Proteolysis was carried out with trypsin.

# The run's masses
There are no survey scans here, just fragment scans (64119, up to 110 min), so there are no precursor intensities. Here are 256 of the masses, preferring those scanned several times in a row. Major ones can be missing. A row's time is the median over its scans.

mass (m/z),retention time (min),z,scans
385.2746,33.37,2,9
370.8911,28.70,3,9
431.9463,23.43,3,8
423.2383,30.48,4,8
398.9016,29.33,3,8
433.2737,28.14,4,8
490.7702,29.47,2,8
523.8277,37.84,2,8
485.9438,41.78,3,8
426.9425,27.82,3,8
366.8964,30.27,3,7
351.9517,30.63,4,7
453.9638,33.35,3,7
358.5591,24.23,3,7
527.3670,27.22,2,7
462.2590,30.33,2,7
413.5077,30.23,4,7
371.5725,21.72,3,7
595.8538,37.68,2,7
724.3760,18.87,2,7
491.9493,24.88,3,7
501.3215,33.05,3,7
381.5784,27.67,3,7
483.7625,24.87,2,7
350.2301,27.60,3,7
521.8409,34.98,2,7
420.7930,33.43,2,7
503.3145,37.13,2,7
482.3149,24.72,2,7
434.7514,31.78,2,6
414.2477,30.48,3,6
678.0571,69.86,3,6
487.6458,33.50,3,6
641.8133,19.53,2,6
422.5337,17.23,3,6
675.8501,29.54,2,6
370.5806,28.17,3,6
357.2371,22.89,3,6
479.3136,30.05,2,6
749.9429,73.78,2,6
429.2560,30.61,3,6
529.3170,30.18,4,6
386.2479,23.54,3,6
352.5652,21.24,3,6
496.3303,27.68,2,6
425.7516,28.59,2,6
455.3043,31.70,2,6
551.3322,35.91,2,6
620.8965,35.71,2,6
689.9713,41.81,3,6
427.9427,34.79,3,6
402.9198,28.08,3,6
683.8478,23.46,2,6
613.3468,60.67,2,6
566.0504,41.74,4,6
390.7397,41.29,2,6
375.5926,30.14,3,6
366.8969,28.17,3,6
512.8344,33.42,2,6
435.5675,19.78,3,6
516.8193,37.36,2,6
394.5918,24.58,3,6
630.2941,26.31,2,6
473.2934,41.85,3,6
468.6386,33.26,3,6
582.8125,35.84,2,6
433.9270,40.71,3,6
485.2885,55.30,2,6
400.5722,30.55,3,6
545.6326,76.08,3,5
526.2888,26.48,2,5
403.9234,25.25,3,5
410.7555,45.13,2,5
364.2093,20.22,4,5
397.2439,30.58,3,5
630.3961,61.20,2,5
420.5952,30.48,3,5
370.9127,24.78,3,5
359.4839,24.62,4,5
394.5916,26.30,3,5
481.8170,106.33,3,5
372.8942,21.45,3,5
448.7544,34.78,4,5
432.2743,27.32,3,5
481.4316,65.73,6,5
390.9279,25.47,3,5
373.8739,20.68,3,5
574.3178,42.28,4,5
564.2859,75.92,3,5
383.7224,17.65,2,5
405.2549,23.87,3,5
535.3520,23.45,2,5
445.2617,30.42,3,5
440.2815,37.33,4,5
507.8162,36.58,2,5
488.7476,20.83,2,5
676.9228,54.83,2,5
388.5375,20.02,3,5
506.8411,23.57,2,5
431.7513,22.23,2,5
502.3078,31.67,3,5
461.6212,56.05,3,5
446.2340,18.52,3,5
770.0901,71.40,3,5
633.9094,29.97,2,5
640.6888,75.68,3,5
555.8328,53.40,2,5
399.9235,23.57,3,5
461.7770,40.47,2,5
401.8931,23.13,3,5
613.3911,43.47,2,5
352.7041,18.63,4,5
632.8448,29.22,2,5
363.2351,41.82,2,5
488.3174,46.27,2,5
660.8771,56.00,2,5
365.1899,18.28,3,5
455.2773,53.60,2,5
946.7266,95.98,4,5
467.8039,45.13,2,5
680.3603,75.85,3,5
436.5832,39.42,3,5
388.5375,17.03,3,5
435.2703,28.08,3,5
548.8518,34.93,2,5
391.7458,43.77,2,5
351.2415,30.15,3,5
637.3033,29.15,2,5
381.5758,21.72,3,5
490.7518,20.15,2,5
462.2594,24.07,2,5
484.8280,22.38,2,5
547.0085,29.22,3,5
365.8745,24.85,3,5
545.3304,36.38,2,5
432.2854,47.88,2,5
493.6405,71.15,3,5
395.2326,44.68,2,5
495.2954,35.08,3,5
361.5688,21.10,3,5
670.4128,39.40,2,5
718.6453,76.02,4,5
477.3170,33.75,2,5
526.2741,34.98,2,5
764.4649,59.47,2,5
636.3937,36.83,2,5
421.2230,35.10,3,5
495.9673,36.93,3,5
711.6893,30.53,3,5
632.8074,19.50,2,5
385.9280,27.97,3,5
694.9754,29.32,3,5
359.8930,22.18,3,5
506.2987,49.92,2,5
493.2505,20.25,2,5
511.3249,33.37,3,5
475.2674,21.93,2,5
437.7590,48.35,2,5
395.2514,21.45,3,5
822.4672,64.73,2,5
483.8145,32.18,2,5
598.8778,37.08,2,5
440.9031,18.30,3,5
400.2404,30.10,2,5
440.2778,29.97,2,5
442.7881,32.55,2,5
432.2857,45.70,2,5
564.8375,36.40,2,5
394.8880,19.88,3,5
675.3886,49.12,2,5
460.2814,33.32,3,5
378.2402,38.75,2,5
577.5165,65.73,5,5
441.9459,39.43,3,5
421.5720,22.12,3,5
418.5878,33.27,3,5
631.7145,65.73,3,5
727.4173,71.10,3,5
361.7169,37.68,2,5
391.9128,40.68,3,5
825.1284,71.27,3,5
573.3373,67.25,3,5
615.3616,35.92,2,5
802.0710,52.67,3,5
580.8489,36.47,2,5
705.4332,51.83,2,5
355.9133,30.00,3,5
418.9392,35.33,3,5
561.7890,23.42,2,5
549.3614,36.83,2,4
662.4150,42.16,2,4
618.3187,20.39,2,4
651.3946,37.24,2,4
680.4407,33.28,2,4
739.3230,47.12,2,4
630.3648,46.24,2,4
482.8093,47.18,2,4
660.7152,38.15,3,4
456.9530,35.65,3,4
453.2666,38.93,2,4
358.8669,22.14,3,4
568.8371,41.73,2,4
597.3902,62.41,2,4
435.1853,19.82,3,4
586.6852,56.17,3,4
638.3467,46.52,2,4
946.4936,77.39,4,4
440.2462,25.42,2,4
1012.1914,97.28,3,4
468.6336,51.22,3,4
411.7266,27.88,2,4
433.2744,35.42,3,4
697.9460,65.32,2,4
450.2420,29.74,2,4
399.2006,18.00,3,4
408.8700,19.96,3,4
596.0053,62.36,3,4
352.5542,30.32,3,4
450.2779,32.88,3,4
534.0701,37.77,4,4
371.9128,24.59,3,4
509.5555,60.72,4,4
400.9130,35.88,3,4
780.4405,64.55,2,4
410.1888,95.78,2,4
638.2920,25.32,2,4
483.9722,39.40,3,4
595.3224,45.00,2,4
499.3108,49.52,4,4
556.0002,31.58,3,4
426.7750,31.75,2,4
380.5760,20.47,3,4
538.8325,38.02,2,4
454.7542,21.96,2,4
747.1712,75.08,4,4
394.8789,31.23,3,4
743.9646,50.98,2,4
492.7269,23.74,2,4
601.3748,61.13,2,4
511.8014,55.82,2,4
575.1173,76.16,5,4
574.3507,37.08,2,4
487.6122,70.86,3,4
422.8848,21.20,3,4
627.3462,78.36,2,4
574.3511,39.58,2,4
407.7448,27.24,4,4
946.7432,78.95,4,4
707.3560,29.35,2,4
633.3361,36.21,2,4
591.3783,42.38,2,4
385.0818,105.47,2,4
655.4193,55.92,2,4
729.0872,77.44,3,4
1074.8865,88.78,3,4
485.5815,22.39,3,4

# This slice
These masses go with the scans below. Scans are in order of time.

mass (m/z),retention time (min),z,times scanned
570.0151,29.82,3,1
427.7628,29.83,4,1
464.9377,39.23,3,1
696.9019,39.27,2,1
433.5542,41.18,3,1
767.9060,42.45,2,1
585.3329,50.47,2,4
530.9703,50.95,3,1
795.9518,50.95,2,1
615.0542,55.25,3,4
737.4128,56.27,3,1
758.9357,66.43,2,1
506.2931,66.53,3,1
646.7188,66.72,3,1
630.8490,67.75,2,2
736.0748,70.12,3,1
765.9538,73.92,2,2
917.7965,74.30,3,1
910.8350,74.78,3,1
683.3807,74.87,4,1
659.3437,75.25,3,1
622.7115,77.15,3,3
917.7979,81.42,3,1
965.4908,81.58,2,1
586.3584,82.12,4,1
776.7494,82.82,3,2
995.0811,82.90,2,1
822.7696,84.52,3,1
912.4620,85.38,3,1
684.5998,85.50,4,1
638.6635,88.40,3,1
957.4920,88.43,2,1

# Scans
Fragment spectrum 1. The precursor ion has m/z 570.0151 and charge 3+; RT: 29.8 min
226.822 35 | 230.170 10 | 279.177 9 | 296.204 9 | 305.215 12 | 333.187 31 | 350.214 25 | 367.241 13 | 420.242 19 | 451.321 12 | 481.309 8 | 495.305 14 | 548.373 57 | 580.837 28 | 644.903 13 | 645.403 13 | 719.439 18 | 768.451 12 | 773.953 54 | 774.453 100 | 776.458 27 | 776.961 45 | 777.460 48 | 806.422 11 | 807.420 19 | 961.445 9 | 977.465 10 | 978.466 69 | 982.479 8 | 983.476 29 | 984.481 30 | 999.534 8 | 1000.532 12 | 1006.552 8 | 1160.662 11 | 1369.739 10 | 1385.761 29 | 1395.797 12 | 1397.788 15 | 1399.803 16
Candidate: [TMTpro]-DK[TMTpro]HGNPK[TMTpro] (high)
Peaks accounted for: 451.32 [y1]; 548.37 [y2]; 719.44 [y4]; 644.90 [y6++]; 420.24 [b1]; 495.31 [b3++]; 1160.66 [b5]; 580.84 [b5++]; 305.22 [tag ion]; 645.40 [y6++ iso1]

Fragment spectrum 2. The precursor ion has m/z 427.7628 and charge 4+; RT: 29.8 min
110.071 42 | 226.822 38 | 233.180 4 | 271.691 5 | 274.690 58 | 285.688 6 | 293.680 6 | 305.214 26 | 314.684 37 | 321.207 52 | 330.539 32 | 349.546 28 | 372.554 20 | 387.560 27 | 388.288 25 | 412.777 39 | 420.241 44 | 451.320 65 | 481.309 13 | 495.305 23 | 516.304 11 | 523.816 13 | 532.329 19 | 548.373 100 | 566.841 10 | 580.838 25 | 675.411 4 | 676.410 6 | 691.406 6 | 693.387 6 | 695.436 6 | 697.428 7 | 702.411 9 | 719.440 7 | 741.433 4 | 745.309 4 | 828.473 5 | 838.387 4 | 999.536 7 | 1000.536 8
The same neutral mass as scan 1, in a different charge state and at about the same time. The peaks in common include scan 1's b1, b3++, b5++, y1, y2 and y4.
Candidate: [TMTpro]-DK[TMTpro]HGNPK[TMTpro] (fairly high)
Peaks accounted for: 451.32 [y1]; 548.37 [y2]; 274.69 [y2++]; 719.44 [y4]; 420.24 [b1]; 495.31 [b3++]; 330.54 [b3+++]; 523.82 [b4++]; 349.55 [b4+++]; 580.84 [b5++]; 387.56 [b5+++]; 702.41 [y4-NH3]; 741.43 [K[TMTpro]HGN internal]; 110.07 [immonium H]; 305.21 [tag ion]

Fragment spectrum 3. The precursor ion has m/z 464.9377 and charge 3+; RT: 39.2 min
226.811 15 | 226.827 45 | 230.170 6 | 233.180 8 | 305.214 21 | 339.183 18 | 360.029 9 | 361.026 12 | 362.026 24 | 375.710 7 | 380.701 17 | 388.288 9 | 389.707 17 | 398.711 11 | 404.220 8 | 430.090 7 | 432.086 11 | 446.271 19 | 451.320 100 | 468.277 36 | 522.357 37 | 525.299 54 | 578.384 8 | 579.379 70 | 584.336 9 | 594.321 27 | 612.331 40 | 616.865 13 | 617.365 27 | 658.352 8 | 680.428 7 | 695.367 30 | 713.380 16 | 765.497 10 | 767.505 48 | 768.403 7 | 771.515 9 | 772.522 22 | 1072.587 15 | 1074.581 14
Candidate: [TMTpro]-YGSTTGAK[TMTpro] (high)
Peaks accounted for: 451.32 [y1]; 522.36 [y2]; 579.38 [y3]; 680.43 [y4]; 468.28 [b1]; 525.30 [b2]; 612.33 [b3]; 713.38 [b4]; 594.32 [b3-H2O]; 695.37 [b4-H2O]; 584.34 [a3]; 305.21 [tag ion]

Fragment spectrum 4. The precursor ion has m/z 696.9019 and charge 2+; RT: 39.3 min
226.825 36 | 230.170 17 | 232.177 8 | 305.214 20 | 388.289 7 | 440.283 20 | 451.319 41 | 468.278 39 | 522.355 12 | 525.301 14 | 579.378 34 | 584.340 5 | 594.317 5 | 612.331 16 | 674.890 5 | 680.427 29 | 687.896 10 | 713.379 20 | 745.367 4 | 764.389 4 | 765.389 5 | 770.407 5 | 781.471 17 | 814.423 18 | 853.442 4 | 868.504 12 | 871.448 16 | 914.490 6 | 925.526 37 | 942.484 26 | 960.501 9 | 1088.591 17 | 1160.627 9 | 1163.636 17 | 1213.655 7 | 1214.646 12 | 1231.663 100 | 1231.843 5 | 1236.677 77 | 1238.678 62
Same neutral mass as scan 3, at another charge and at about the same time. Shared peaks include scan 3's b1, b2, b3, b4, y1, y2, y3 and y4.
Candidate: [TMTpro]-YGSTTGAK[TMTpro] (high)
Peaks accounted for: 451.32 [y1]; 522.36 [y2]; 579.38 [y3]; 680.43 [y4]; 781.47 [y5]; 868.50 [y6]; 925.53 [y7]; 468.28 [b1]; 525.30 [b2]; 612.33 [b3]; 713.38 [b4]; 814.42 [b5]; 871.45 [b6]; 942.48 [b7]; 594.32 [b3-H2O]; 853.44 [b6-H2O]; 440.28 [a1]; 584.34 [a3]; 914.49 [a7]; 687.90 [parent-H2O++]; 305.21 [tag ion]

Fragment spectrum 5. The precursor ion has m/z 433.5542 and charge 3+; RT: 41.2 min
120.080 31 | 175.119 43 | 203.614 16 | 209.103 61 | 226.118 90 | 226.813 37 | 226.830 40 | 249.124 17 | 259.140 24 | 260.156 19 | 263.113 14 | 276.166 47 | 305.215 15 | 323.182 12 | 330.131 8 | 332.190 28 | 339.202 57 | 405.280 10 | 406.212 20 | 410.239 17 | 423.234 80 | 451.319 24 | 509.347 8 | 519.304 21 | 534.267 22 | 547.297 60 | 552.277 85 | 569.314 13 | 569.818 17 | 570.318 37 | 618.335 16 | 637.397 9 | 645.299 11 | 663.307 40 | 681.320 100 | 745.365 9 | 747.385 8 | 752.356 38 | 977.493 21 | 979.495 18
Candidate: AHPQLAEEFTR (high)
Peaks accounted for: 175.12 [y1]; 276.17 [y2]; 423.23 [y3]; 552.28 [y4]; 681.32 [y5]; 752.36 [y6]; 209.10 [b2]; 547.30 [b5]; 618.34 [b6]; 747.39 [b7]; 259.14 [y2-NH3]; 406.21 [y3-NH3]; 534.27 [y4-H2O]; 663.31 [y5-H2O]; 519.30 [a5]; 226.12 [PQ internal]; 249.12 [FT internal]; 330.13 [AEE internal]; 339.20 [PQL internal]; 410.24 [PQLA internal]; 120.08 [immonium F]

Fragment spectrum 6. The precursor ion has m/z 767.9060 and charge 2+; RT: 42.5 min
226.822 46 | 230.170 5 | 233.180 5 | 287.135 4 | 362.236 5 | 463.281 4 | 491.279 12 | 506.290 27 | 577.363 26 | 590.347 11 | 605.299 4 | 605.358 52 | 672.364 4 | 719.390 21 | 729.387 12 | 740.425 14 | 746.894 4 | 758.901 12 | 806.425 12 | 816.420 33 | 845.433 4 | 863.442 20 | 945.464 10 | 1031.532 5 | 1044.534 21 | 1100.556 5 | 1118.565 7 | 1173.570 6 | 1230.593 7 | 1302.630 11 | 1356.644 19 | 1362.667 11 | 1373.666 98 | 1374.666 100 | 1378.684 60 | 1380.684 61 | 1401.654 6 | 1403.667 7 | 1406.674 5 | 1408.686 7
Candidate: [TMTpro]-GEVESGPASIER (high)
Peaks accounted for: 672.36 [y6]; 729.39 [y7]; 816.42 [y8]; 945.46 [y9]; 1044.53 [y10]; 1173.57 [y11]; 362.24 [b1]; 491.28 [b2]; 590.35 [b3]; 719.39 [b4]; 806.43 [b5]; 863.44 [b6]; 1031.53 [b8]; 1118.57 [b9]; 287.14 [y2-NH3]; 845.43 [b6-H2O]; 1100.56 [b9-H2O]; 463.28 [a2]; 758.90 [parent-H2O++]

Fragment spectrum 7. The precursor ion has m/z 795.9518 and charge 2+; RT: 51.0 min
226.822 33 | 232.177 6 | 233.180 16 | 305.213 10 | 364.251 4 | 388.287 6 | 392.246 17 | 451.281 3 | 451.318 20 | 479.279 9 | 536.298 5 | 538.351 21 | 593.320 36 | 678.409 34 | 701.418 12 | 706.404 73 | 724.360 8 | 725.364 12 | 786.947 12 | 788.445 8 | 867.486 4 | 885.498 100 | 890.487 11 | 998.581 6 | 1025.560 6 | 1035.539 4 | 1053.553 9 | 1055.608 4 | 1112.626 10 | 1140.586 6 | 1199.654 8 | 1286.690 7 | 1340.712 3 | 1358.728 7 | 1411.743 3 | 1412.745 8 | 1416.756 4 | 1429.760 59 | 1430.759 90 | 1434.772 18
Candidate: [TMTpro]-SSGGLPSYSK[TMTpro] (high)
Peaks accounted for: 451.32 [y1]; 538.35 [y2]; 701.42 [y3]; 788.45 [y4]; 885.50 [y5]; 998.58 [y6]; 1055.61 [y7]; 1112.63 [y8]; 1199.65 [y9]; 392.25 [b1]; 479.28 [b2]; 536.30 [b3]; 593.32 [b4]; 706.40 [b5]; 890.49 [b7]; 1053.55 [b8]; 1140.59 [b9]; 867.49 [y5-H2O]; 1035.54 [b8-H2O]; 364.25 [a1]; 451.28 [a2]; 678.41 [a5]; 1025.56 [a8]; 786.95 [parent-H2O++]; 305.21 [tag ion]

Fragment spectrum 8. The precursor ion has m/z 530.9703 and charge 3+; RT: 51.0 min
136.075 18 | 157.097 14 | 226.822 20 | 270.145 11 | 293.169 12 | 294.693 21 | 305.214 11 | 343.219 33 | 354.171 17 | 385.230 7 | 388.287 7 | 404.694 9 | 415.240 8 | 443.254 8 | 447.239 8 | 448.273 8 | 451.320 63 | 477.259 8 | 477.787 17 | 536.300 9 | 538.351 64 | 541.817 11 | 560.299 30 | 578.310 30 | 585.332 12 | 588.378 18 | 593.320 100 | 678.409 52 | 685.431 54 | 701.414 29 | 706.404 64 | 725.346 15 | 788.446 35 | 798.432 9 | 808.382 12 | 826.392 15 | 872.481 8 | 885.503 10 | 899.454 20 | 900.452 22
Same neutral mass as scan 7, in a different charge state and at about the same time. The peaks in common include that scan's b3, b4, b5, y1, y2, y3, y4 and y5.
Candidate: [TMTpro]-SSGGLPSYSK[TMTpro] (high)
Peaks accounted for: 451.32 [y1]; 538.35 [y2]; 701.41 [y3]; 788.45 [y4]; 885.50 [y5]; 443.25 [y5++]; 536.30 [b3]; 593.32 [b4]; 706.40 [b5]; 872.48 [b7-H2O]; 678.41 [a5]; 136.08 [immonium Y]; 305.21 [tag ion]

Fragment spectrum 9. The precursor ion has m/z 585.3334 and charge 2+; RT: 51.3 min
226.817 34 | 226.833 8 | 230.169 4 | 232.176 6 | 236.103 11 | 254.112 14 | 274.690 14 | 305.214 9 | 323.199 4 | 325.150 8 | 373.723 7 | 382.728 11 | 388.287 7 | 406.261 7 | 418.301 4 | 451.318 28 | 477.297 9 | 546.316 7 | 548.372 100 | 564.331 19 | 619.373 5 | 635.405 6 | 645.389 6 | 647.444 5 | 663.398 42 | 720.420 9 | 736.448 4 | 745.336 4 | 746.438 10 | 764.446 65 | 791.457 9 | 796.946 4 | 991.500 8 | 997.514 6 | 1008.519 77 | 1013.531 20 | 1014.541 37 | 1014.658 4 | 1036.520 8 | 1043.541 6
Candidate: [TMTpro]-SINTAFGR (fairly high)
Peaks accounted for: 619.37 [b3]; 720.42 [b4]; 791.46 [b5]; 305.21 [tag ion]
Apparently also in the isolation window: [TMTpro]-TASVTPSSAVPK[TMTpro] (3+), giving 451.32 [y1]; 477.30 [b2]; 548.37 [y2]; 564.33 [b3]; 647.44 [y3]; 663.40 [b4]; 764.45 [b5]

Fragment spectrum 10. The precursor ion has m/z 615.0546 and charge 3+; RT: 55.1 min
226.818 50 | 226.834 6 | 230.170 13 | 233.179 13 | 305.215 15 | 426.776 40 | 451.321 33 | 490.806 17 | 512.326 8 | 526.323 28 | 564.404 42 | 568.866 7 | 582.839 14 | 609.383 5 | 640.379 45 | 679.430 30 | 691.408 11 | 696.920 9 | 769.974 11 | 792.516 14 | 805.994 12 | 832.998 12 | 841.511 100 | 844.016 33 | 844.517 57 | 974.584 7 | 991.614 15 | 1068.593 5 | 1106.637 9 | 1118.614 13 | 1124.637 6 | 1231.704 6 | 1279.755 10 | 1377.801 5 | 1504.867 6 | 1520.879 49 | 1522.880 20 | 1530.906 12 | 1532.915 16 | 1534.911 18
Candidate: [TMTpro]-K[TMTpro]DQAIDLK[TMTpro] (high)
Peaks accounted for: 451.32 [y1]; 564.40 [y2]; 679.43 [y3]; 792.52 [y4]; 991.61 [y6]; 1106.64 [y7]; 426.78 [b2++]; 490.81 [b3++]; 526.32 [b4++]; 1279.76 [b6]; 640.38 [b6++]; 696.92 [b7++]; 974.58 [y6-NH3]; 609.38 [parent-NH3+++]; 305.22 [tag ion]

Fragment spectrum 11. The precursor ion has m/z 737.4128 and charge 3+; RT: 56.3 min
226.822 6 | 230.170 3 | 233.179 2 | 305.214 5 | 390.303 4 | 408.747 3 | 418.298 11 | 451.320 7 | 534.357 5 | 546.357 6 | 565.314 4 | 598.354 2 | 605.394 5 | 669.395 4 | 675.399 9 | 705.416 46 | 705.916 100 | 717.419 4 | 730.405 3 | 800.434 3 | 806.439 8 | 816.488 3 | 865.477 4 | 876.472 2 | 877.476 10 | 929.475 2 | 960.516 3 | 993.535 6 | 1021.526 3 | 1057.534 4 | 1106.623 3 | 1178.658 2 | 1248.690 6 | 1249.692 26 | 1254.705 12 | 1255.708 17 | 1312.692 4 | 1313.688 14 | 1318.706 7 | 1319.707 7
Candidate: [TMTpro]-ANLNVDVATINTDNK[TMTpro] (low) / [TMTpro]-IMDAARQARDNNVK[TMTpro] (very low)
Different peptides fit this precursor.
Peaks accounted for, assuming the first: 451.32 [y1]; 717.42 [b4]; 816.49 [b5]; 877.48 [y5-H2O]; 305.21 [tag ion]
Apparently also in the isolation window: [TMTpro]-LQEMAM[Oxidation]K[TMTpro] (2+), giving 546.36 [b2]; 598.35 [y2]; 669.40 [y3]; 675.40 [b3]; 800.43 [y4]; 806.44 [b4]; 929.48 [y5]; 1057.53 [y6]

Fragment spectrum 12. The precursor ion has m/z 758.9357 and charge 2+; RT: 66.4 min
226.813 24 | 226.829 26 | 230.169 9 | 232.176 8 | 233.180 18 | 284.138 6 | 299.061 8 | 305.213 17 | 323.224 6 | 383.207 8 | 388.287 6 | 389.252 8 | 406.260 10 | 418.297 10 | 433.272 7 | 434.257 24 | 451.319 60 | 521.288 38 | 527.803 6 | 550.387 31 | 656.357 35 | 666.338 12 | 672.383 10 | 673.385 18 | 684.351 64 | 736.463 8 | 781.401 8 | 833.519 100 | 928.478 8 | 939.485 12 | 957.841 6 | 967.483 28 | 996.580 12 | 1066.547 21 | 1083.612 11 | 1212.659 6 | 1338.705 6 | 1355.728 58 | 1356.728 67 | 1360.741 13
Candidate: [TMTpro]-ESYPWVK[TMTpro] (high)
Peaks accounted for: 451.32 [y1]; 550.39 [y2]; 736.46 [y3]; 833.52 [y4]; 996.58 [y5]; 1083.61 [y6]; 434.26 [b1]; 521.29 [b2]; 684.35 [b3]; 781.40 [b4]; 967.48 [b5]; 1066.55 [b6]; 666.34 [b3-H2O]; 406.26 [a1]; 656.36 [a3]; 939.49 [a5]; 284.14 [PW internal]; 383.21 [PWV internal]; 305.21 [tag ion]

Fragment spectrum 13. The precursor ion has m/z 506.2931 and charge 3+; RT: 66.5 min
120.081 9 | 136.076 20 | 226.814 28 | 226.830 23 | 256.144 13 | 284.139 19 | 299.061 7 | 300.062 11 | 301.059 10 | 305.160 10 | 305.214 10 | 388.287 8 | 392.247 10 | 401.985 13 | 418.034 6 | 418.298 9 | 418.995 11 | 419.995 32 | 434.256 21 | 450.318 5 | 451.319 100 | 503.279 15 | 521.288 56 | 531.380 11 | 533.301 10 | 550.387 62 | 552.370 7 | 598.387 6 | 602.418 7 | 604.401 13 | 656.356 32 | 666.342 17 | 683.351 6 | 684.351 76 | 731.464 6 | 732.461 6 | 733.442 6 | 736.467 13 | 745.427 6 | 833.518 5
Same neutral mass as scan 12, at another charge and at about the same time. Recurring here: that scan's b1, b2, b3, y1, y2, y3 and y4.
Candidate: [TMTpro]-ESYPWVK[TMTpro] (high)
Peaks accounted for: 451.32 [y1]; 550.39 [y2]; 736.47 [y3]; 833.52 [y4]; 434.26 [b1]; 521.29 [b2]; 684.35 [b3]; 533.30 [y6-H2O++]; 503.28 [b2-H2O]; 666.34 [b3-H2O]; 656.36 [a3]; 256.14 [PW-CO internal]; 284.14 [PW internal]; 136.08 [immonium Y]; 305.21 [tag ion]

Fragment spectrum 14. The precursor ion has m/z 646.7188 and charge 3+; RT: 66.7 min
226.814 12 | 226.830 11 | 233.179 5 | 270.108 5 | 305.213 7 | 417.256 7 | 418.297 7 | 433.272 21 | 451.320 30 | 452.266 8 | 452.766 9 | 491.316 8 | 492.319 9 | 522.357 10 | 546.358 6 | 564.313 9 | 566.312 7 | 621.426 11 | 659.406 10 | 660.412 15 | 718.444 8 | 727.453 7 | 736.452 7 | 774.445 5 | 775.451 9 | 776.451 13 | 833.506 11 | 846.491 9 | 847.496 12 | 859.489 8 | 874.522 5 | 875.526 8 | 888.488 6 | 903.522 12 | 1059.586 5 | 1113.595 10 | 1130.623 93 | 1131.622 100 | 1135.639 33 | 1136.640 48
Candidate: [TMTpro]-QLTAQGLSPDGLK[TMTpro] at M+2 (high)
Peaks accounted for: 451.32 [y1]; 621.43 [y3]; 736.45 [y4]; 833.51 [y5]; 417.26 [y5++]; 433.27 [b1]; 546.36 [b2]; 718.44 [b4]; 903.52 [b6]; 875.53 [a6]; 270.11 [PDG internal]; 305.21 [tag ion]

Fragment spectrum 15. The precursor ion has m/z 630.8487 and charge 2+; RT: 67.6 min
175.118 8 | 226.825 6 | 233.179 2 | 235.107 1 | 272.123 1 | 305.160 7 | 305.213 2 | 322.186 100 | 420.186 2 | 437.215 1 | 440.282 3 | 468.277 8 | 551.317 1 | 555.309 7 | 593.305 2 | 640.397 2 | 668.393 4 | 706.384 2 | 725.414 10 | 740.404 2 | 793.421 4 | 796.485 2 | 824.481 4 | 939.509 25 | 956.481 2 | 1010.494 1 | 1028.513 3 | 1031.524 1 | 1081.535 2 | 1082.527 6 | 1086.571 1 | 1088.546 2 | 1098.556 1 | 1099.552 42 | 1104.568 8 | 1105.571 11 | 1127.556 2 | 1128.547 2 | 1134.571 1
Candidate: [TMTpro]-YSLGVDFR (high)
Peaks accounted for: 175.12 [y1]; 322.19 [y2]; 437.22 [y3]; 593.31 [y5]; 706.38 [y6]; 793.42 [y7]; 468.28 [b1]; 555.31 [b2]; 668.39 [b3]; 725.41 [b4]; 824.48 [b5]; 939.51 [b6]; 1086.57 [b7]; 305.16 [y2-NH3]; 420.19 [y3-NH3]; 440.28 [a1]; 640.40 [a3]; 796.49 [a5]; 272.12 [GVD internal]; 305.21 [tag ion]

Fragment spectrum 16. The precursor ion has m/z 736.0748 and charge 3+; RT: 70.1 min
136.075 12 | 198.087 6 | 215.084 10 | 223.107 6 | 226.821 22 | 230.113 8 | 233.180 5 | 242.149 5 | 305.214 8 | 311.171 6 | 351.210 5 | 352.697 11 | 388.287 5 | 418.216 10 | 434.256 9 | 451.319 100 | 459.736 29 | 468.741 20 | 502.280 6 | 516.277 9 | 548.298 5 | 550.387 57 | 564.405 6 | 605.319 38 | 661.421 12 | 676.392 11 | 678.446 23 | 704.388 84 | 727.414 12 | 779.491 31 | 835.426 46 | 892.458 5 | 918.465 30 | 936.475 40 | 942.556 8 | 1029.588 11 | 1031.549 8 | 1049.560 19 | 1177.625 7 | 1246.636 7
Candidate: [TMTpro]-ENGVMTLQSYTQVK[TMTpro] (high)
Peaks accounted for: 451.32 [y1]; 550.39 [y2]; 678.45 [y3]; 779.49 [y4]; 942.56 [y5]; 1029.59 [y6]; 434.26 [b1]; 548.30 [b2]; 605.32 [b3]; 704.39 [b4]; 835.43 [b5]; 936.48 [b6]; 1049.56 [b7]; 1177.63 [b8]; 661.42 [y3-NH3]; 918.47 [b6-H2O]; 1031.55 [b7-H2O]; 1246.64 [b9-H2O]; 676.39 [a4]; 230.11 [TQ internal]; 242.15 [LQ internal]; 136.08 [immonium Y]; 305.21 [tag ion]

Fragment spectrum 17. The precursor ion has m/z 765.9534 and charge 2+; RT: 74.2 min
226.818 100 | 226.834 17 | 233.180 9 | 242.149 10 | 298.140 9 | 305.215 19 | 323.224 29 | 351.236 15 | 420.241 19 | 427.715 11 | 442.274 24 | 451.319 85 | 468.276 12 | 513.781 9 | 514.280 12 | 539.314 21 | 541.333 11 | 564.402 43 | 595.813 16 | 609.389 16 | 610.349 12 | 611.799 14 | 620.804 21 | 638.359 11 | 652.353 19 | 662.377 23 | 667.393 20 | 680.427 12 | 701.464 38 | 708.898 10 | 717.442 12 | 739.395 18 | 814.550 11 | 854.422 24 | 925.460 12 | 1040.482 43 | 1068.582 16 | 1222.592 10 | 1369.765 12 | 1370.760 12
Candidate: [TMTpro]-DGVYDLLK[TMTpro] (medium)
Peaks accounted for: 451.32 [y1]; 564.40 [y2]; 420.24 [b1]; 739.40 [b4]; 854.42 [b5]; 305.22 [tag ion]

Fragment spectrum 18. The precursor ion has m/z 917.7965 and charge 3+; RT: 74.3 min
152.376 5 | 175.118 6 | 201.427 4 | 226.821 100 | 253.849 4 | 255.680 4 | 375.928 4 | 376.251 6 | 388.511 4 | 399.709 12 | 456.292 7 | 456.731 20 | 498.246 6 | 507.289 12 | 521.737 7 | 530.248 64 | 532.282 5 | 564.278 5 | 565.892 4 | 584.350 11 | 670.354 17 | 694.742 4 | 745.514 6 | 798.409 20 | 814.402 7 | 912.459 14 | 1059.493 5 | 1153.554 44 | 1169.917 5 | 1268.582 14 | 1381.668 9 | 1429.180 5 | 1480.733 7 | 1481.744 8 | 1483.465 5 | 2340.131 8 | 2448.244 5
Candidate: [TMTpro]-AMYQNM[Oxidation]LVVIDPNQDDQPALR (high)
Peaks accounted for: 175.12 [y1]; 456.29 [y4]; 584.35 [y5]; 814.40 [y7]; 1153.55 [y10]; 1268.58 [y11]; 1381.67 [y12]; 1480.73 [y13]; 376.25 [b1]; 507.29 [b2]; 670.35 [b3]; 798.41 [b4]; 912.46 [b5]; 1059.49 [b6]; 1481.74 [y13 iso1]

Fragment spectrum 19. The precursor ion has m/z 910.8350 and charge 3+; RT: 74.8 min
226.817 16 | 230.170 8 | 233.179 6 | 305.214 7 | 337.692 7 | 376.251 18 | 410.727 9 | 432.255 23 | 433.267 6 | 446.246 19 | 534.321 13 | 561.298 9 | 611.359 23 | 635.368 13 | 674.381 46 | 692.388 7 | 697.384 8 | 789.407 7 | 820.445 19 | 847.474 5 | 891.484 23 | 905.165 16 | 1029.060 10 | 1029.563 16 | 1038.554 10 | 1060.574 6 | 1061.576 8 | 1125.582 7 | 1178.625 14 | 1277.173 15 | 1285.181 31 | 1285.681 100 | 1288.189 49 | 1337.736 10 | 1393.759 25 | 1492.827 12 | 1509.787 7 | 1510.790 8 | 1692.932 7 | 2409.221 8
Candidate: [TMTpro]-AGTTGQAFSLVGDK[TMTpro]DIESLGR (high)
Peaks accounted for: 432.26 [y4]; 561.30 [y5]; 674.38 [y6]; 337.69 [y6++]; 789.41 [y7]; 611.36 [y8++]; 1393.76 [y10]; 697.38 [y10++]; 1492.83 [y11]; 1692.93 [y13]; 376.25 [b1]; 534.32 [b3]; 635.37 [b4]; 692.39 [b5]; 820.45 [b6]; 891.48 [b7]; 1038.55 [b8]; 1125.58 [b9]; 1337.74 [b11]; 1509.79 [b13]; 1029.06 [b15++]; 905.17 [parent-NH3+++]; 305.21 [tag ion]; 1029.56 [b15++ iso1]; 1510.79 [b13 iso1]

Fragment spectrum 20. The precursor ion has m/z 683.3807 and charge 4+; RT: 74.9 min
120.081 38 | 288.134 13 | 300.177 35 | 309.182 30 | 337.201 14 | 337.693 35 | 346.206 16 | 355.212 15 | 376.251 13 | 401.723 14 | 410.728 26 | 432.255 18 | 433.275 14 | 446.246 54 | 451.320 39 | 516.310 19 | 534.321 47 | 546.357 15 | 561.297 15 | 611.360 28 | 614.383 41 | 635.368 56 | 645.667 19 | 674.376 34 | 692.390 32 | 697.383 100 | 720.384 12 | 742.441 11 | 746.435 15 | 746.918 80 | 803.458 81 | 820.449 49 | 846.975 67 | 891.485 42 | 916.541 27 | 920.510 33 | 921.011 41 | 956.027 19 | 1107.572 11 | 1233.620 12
Same neutral mass as scan 19, in a different charge state and at about the same time. Shared peaks include scan 19's b6, b7, y4, y5, y6, y6++, y8++ and y10++.
Candidate: [TMTpro]-AGTTGQAFSLVGDK[TMTpro]DIESLGR (high)
Peaks accounted for: 432.26 [y4]; 561.30 [y5]; 674.38 [y6]; 337.69 [y6++]; 611.36 [y8++]; 446.25 [y9+++]; 697.38 [y10++]; 746.92 [y11++]; 803.46 [y12++]; 846.98 [y13++]; 920.51 [y14++]; 956.03 [y15++]; 376.25 [b1]; 433.28 [b2]; 534.32 [b3]; 635.37 [b4]; 692.39 [b5]; 820.45 [b6]; 891.49 [b7]; 516.31 [b3-H2O]; 1107.57 [b9-H2O]; 720.38 [GDK[TMTpro]D internal]; 120.08 [immonium F]; 921.01 [y14++ iso1]

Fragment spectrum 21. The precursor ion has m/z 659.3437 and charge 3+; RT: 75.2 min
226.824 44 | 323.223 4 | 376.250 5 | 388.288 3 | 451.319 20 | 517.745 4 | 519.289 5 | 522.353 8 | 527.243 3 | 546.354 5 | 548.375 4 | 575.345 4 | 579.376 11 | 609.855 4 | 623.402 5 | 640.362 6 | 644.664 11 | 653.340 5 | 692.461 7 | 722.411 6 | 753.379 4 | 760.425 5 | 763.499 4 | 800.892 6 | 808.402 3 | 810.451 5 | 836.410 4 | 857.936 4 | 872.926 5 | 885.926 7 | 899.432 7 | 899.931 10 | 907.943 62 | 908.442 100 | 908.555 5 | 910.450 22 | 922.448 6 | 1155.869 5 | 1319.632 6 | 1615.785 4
Candidate: [TMTpro]-AYTPAWAEQITGVSR with a sodium ion in place of a proton (+21.982 Da); the site is not settled (low)
Peaks accounted for: 519.29 [y5]; 760.43 [y7]; 800.89 [y14++]; 376.25 [b1]; 640.36 [b3]; 1615.79 [b12]; 1319.63 [y12-NH3]; 653.34 [parent-H2O+++]

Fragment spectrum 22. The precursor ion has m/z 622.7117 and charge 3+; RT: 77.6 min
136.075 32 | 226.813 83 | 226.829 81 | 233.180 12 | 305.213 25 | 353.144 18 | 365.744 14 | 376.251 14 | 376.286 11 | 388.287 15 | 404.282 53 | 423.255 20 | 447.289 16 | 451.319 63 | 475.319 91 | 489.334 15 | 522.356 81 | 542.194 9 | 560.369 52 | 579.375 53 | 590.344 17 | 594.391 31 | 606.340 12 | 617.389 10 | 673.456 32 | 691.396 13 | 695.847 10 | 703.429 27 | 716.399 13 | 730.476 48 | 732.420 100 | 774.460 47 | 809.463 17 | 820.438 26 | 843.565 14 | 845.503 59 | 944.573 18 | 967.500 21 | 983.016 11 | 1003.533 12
Candidate: [TMTpro]-ALGAN[Deamidated]LVLTEGAK[TMTpro] (high)
Peaks accounted for: 451.32 [y1]; 522.36 [y2]; 579.38 [y3]; 809.46 [y5]; 376.25 [b1]; 489.33 [b2]; 617.39 [b4]; 732.42 [b5]; 845.50 [b6]; 944.57 [b7]; 691.40 [y4-NH3]; 305.21 [tag ion]

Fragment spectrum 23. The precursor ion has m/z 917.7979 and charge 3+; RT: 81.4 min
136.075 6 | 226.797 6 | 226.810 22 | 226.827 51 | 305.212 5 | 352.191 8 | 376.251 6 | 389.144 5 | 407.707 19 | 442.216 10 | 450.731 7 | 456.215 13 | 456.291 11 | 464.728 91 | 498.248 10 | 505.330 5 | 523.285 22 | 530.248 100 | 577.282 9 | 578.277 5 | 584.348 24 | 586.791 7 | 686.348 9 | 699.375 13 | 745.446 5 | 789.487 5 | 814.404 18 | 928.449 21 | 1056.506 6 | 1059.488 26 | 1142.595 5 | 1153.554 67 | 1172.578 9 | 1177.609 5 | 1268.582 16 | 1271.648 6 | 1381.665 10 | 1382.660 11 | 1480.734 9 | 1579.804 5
The same precursor as scan 18, but 7 min later. A modification may sit on another residue here, which would move the fragments between the two sites. The peaks in common include scan 18's b1, b6, y4, y5, y10, y11, y12 and y13.
Candidate: [TMTpro]-AM[Oxidation]YQNMLVVIDPNQDDQPALR (high)
Peaks accounted for: 456.29 [y4]; 584.35 [y5]; 699.38 [y6]; 407.71 [y7++]; 1056.51 [y9]; 1153.55 [y10]; 577.28 [y10++]; 1268.58 [y11]; 1381.67 [y12]; 1480.73 [y13]; 1579.80 [y14]; 376.25 [b1]; 523.29 [b2]; 686.35 [b3]; 814.40 [b4]; 928.45 [b5]; 1059.49 [b6]; 1172.58 [b7]; 1271.65 [b8]; 136.08 [immonium Y]; 305.21 [tag ion]; 1382.66 [y12 iso1]

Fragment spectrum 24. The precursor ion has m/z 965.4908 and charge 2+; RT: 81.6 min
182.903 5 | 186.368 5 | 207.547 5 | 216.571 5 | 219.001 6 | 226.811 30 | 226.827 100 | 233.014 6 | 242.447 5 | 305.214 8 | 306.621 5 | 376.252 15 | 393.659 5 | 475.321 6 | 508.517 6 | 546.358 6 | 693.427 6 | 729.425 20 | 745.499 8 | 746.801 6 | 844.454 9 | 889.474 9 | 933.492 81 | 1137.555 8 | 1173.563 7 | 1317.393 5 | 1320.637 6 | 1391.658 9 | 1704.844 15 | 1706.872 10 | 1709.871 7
Candidate: [TMTpro]-AVAFM[Oxidation]MDDALLAGER (low) / [TMTpro]-AVAFMM[Oxidation]DDALLAGER (low)
The peaks do not settle the modification site.
Peaks accounted for, assuming the first: 729.43 [y7]; 844.45 [y8]; 376.25 [b1]; 475.32 [b2]; 546.36 [b3]; 693.43 [b4]; 1173.56 [y11-CH4SO]; 1391.66 [y13-CH4SO]; 1137.56 [b8-CH4SO]; 933.49 [parent-CH4SO++]; 305.21 [tag ion]

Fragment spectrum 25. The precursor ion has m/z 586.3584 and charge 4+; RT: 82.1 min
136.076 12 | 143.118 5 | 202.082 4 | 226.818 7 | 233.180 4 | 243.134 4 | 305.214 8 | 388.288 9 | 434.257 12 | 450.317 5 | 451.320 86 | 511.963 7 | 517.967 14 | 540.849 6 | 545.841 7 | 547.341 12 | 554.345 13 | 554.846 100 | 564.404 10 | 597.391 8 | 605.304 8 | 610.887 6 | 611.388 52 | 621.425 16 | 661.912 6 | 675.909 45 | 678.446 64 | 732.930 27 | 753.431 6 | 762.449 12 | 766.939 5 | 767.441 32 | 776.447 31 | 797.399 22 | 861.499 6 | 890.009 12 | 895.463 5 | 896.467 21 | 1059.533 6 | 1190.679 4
Candidate: [TMTpro]-ELEK[TMTpro]LENSLGGIK[TMTpro] (high)
Peaks accounted for: 451.32 [y1]; 564.40 [y2]; 621.43 [y3]; 678.45 [y4]; 434.26 [b1]; 547.34 [b2]; 554.85 [b4++]; 611.39 [b5++]; 675.91 [b6++]; 732.93 [b7++]; 776.45 [b8++]; 861.50 [b10++]; 890.01 [b11++]; 545.84 [b4-H2O++]; 767.44 [b8-H2O++]; 202.08 [NS internal]; 243.13 [LE internal]; 305.21 [tag ion]

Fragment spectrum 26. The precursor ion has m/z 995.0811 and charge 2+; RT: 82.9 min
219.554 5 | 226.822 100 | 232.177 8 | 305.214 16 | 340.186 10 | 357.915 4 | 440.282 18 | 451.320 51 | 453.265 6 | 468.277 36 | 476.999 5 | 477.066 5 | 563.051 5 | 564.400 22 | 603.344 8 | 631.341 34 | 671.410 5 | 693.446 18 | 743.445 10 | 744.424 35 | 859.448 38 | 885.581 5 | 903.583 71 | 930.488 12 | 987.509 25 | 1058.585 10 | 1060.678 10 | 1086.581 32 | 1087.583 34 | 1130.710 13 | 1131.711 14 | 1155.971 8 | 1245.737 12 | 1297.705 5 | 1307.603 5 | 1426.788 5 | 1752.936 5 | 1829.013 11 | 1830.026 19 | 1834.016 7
Candidate: [TMTpro]-YYLN[Deamidated]AGVPIEIK[TMTpro] (high)
Peaks accounted for: 451.32 [y1]; 564.40 [y2]; 693.45 [y3]; 903.58 [y5]; 1130.71 [y8]; 1245.74 [y9]; 468.28 [b1]; 631.34 [b2]; 744.42 [b3]; 859.45 [b4]; 930.49 [b5]; 987.51 [b6]; 1086.58 [b7]; 440.28 [a1]; 603.34 [a2]; 1058.59 [a7]; 340.19 [PIE internal]; 305.21 [tag ion]; 1087.58 [b7 iso1]; 1131.71 [y8 iso1]

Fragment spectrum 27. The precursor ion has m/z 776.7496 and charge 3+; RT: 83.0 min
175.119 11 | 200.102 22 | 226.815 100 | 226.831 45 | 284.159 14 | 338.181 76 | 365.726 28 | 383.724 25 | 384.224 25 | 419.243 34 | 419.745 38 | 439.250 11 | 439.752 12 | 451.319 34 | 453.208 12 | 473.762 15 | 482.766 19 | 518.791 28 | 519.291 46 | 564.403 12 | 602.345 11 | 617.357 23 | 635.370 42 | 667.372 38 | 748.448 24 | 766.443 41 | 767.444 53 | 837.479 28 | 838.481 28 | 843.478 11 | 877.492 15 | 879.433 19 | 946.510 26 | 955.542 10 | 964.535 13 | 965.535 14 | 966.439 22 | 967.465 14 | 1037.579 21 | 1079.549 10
Candidate: [TMTpro]-ASATIESLTALSGNVGVN[Deamidated]YR (fairly high)
Peaks accounted for: 175.12 [y1]; 338.18 [y2]; 453.21 [y3]; 879.43 [y8]; 1079.55 [y10]; 635.37 [b4]; 748.45 [b5]; 877.49 [b6]; 964.54 [b7]; 617.36 [b4-H2O]; 946.51 [b7-H2O]; 965.54 [b7 iso1]

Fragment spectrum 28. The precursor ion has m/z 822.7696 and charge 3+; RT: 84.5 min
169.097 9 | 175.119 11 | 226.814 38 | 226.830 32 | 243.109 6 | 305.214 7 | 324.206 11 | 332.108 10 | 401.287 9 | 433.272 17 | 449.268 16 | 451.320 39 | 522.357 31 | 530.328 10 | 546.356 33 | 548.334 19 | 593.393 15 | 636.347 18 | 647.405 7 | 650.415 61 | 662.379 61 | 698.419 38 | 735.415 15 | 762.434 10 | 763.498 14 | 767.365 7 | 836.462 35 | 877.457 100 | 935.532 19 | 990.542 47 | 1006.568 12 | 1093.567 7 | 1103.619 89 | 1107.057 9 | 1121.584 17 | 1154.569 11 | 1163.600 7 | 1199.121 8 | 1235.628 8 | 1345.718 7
Candidate: [TMTpro]-QITDDLMNQPAVTVTNFVR (high)
Peaks accounted for: 175.12 [y1]; 636.35 [y5]; 735.42 [y6]; 836.46 [y7]; 935.53 [y8]; 1006.57 [y9]; 1103.62 [y10]; 1345.72 [y12]; 433.27 [b1]; 546.36 [b2]; 647.41 [b3]; 762.43 [b4]; 877.46 [b5]; 990.54 [b6]; 1121.58 [b7]; 1235.63 [b8]; 169.10 [PA internal]; 243.11 [NQ internal]; 332.11 [TDD internal]; 305.21 [tag ion]

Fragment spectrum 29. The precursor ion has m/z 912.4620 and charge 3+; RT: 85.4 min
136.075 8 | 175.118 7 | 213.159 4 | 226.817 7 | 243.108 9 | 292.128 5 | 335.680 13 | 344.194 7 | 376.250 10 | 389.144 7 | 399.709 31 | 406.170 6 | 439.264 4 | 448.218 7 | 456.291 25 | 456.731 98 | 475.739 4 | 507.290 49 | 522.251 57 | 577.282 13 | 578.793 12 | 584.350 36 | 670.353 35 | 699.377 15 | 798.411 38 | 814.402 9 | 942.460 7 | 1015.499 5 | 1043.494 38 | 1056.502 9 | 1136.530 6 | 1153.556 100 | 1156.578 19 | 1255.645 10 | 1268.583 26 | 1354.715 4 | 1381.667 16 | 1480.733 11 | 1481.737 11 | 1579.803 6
Against scan 18, this peptide measures about 16.00 Da lighter. The peaks in common include scan 18's y1, y4, y5, y7, y10, y11, y12 and y13. Moved by the same mass: that scan's b6 to 1043.49.
Candidate: [TMTpro]-AMYQNMLVVIDPNQDDQPALR (high)
Peaks accounted for: 175.12 [y1]; 456.29 [y4]; 584.35 [y5]; 699.38 [y6]; 814.40 [y7]; 942.46 [y8]; 1056.50 [y9]; 1153.56 [y10]; 577.28 [y10++]; 1268.58 [y11]; 1381.67 [y12]; 1480.73 [y13]; 1579.80 [y14]; 376.25 [b1]; 507.29 [b2]; 670.35 [b3]; 798.41 [b4]; 1043.49 [b6]; 1156.58 [b7]; 1255.65 [b8]; 1354.72 [b9]; 439.26 [y4-NH3]; 1136.53 [y10-NH3]; 1015.50 [a6]; 213.16 [LV internal]; 243.11 [QN internal]; 292.13 [YQ internal]; 406.17 [YQN internal]; 136.08 [immonium Y]; 1481.74 [y13 iso1]

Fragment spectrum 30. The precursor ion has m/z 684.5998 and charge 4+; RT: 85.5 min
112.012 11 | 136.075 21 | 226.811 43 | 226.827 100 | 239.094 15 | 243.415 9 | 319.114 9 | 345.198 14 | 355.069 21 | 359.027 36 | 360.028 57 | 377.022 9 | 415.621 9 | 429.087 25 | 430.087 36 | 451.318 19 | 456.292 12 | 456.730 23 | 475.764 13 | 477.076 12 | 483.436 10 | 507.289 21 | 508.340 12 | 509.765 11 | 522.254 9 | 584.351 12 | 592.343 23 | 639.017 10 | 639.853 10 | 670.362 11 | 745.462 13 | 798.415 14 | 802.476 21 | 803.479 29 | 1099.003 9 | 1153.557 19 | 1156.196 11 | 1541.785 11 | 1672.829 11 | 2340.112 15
The same neutral mass as scan 29, at another charge and at about the same time. Recurring here: scan 29's b2, b3, b4, y4, y5 and y10.
Candidate: [TMTpro]-AMYQNMLVVIDPNQDDQPALR (fairly high)
Peaks accounted for: 456.29 [y4]; 584.35 [y5]; 1153.56 [y10]; 507.29 [b2]; 670.36 [b3]; 798.42 [b4]; 136.08 [immonium Y]

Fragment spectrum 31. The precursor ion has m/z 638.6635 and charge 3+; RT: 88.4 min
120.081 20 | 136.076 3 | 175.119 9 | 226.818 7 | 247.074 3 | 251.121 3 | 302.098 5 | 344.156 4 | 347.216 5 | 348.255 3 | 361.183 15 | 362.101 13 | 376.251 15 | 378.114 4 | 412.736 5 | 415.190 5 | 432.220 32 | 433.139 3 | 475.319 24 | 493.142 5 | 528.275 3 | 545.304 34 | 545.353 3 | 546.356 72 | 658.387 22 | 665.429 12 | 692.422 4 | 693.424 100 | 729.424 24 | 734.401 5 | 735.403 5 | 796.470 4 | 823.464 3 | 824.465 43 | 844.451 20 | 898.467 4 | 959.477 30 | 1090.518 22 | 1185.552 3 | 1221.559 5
Candidate: [TMTpro]-AVAFMMDDALLAGER (high)
Peaks accounted for: 175.12 [y1]; 361.18 [y3]; 432.22 [y4]; 545.30 [y5]; 658.39 [y6]; 729.42 [y7]; 844.45 [y8]; 959.48 [y9]; 1090.52 [y10]; 1221.56 [y11]; 376.25 [b1]; 475.32 [b2]; 546.36 [b3]; 693.42 [b4]; 824.47 [b5]; 1185.55 [b8]; 344.16 [y3-NH3]; 415.19 [y4-NH3]; 528.28 [y5-NH3]; 348.26 [a1]; 665.43 [a4]; 796.47 [a5]; 247.07 [MD internal]; 302.10 [DDA internal]; 362.10 [MDD internal]; 378.11 [MMD internal]; 433.14 [MDDA internal]; 493.14 [MMDD internal]; 120.08 [immonium F]

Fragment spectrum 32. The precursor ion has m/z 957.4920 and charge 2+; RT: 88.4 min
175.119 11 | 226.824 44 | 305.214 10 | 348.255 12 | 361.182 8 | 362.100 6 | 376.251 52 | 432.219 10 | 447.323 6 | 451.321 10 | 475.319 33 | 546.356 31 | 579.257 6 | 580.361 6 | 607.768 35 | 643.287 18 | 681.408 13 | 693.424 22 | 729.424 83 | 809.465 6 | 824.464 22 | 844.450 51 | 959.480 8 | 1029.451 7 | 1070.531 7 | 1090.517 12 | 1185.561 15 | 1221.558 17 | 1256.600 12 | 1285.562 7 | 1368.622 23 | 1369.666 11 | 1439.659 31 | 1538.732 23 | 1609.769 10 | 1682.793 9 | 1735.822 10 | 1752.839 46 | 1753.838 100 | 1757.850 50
Same neutral mass as scan 31, at another charge and at about the same time. Recurring here: scan 31's y1, y3, y4, y7, y8, y9, y10 and y11.
Candidate: [TMTpro]-AVAFMMDDALLAGER (high)
Peaks accounted for: 175.12 [y1]; 361.18 [y3]; 432.22 [y4]; 729.42 [y7]; 844.45 [y8]; 959.48 [y9]; 1090.52 [y10]; 1221.56 [y11]; 1368.62 [y12]; 1439.66 [y13]; 1538.73 [y14]; 376.25 [b1]; 475.32 [b2]; 546.36 [b3]; 693.42 [b4]; 824.46 [b5]; 1070.53 [b7]; 1185.56 [b8]; 1256.60 [b9]; 348.26 [a1]; 447.32 [a2]; 362.10 [MDD internal]; 305.21 [tag ion]
Apparently also in the isolation window: [TMTpro]-M[Oxidation]EFDDAQGALGAYLFLQTEK[TMTpro] (3+), giving 451.32 [y1]; 580.36 [y2]; 681.41 [y3]; 809.47 [y4]; 1029.45 [b6]; 1285.56 [b9]

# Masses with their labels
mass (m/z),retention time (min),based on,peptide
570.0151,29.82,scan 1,[TMTpro]-DK[TMTpro]HGNPK[TMTpro]
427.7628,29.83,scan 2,[TMTpro]-DK[TMTpro]HGNPK[TMTpro]
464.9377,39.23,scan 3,[TMTpro]-YGSTTGAK[TMTpro]
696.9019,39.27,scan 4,[TMTpro]-YGSTTGAK[TMTpro]
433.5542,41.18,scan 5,AHPQLAEEFTR
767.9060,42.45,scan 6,[TMTpro]-GEVESGPASIER
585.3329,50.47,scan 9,[TMTpro]-SINTAFGR
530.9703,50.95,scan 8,[TMTpro]-SSGGLPSYSK[TMTpro]
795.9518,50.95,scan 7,[TMTpro]-SSGGLPSYSK[TMTpro]
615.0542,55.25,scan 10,[TMTpro]-K[TMTpro]DQAIDLK[TMTpro]
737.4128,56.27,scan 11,[TMTpro]-ANLNVDVATINTDNK[TMTpro] (uncertain)
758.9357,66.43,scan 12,[TMTpro]-ESYPWVK[TMTpro]
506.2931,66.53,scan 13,[TMTpro]-ESYPWVK[TMTpro]
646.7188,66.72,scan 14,[TMTpro]-QLTAQGLSPDGLK[TMTpro] at M+2
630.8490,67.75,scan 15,[TMTpro]-YSLGVDFR
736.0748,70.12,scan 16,[TMTpro]-ENGVMTLQSYTQVK[TMTpro]
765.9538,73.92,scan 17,[TMTpro]-DGVYDLLK[TMTpro] (uncertain)
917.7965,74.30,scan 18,[TMTpro]-AMYQNM[Oxidation]LVVIDPNQDDQPALR
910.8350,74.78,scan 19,[TMTpro]-AGTTGQAFSLVGDK[TMTpro]DIESLGR
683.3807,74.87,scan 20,[TMTpro]-AGTTGQAFSLVGDK[TMTpro]DIESLGR
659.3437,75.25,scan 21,"[TMTpro]-AYTPAWAEQITGVSR, carrying a sodium ion in place of a proton (+21.982 Da) at an undetermined site (only a guess)"
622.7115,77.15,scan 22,[TMTpro]-ALGAN[Deamidated]LVLTEGAK[TMTpro]
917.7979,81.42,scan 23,[TMTpro]-AM[Oxidation]YQNMLVVIDPNQDDQPALR
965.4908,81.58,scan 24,[TMTpro]-AVAFM[Oxidation]MDDALLAGER (site uncertain)
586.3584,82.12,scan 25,[TMTpro]-ELEK[TMTpro]LENSLGGIK[TMTpro]
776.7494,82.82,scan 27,[TMTpro]-ASATIESLTALSGNVGVN[Deamidated]YR
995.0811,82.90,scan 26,[TMTpro]-YYLN[Deamidated]AGVPIEIK[TMTpro]
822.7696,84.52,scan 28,[TMTpro]-QITDDLMNQPAVTVTNFVR
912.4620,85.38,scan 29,[TMTpro]-AMYQNMLVVIDPNQDDQPALR
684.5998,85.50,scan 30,[TMTpro]-AMYQNMLVVIDPNQDDQPALR
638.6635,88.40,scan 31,[TMTpro]-AVAFMMDDALLAGER
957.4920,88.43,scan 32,[TMTpro]-AVAFMMDDALLAGER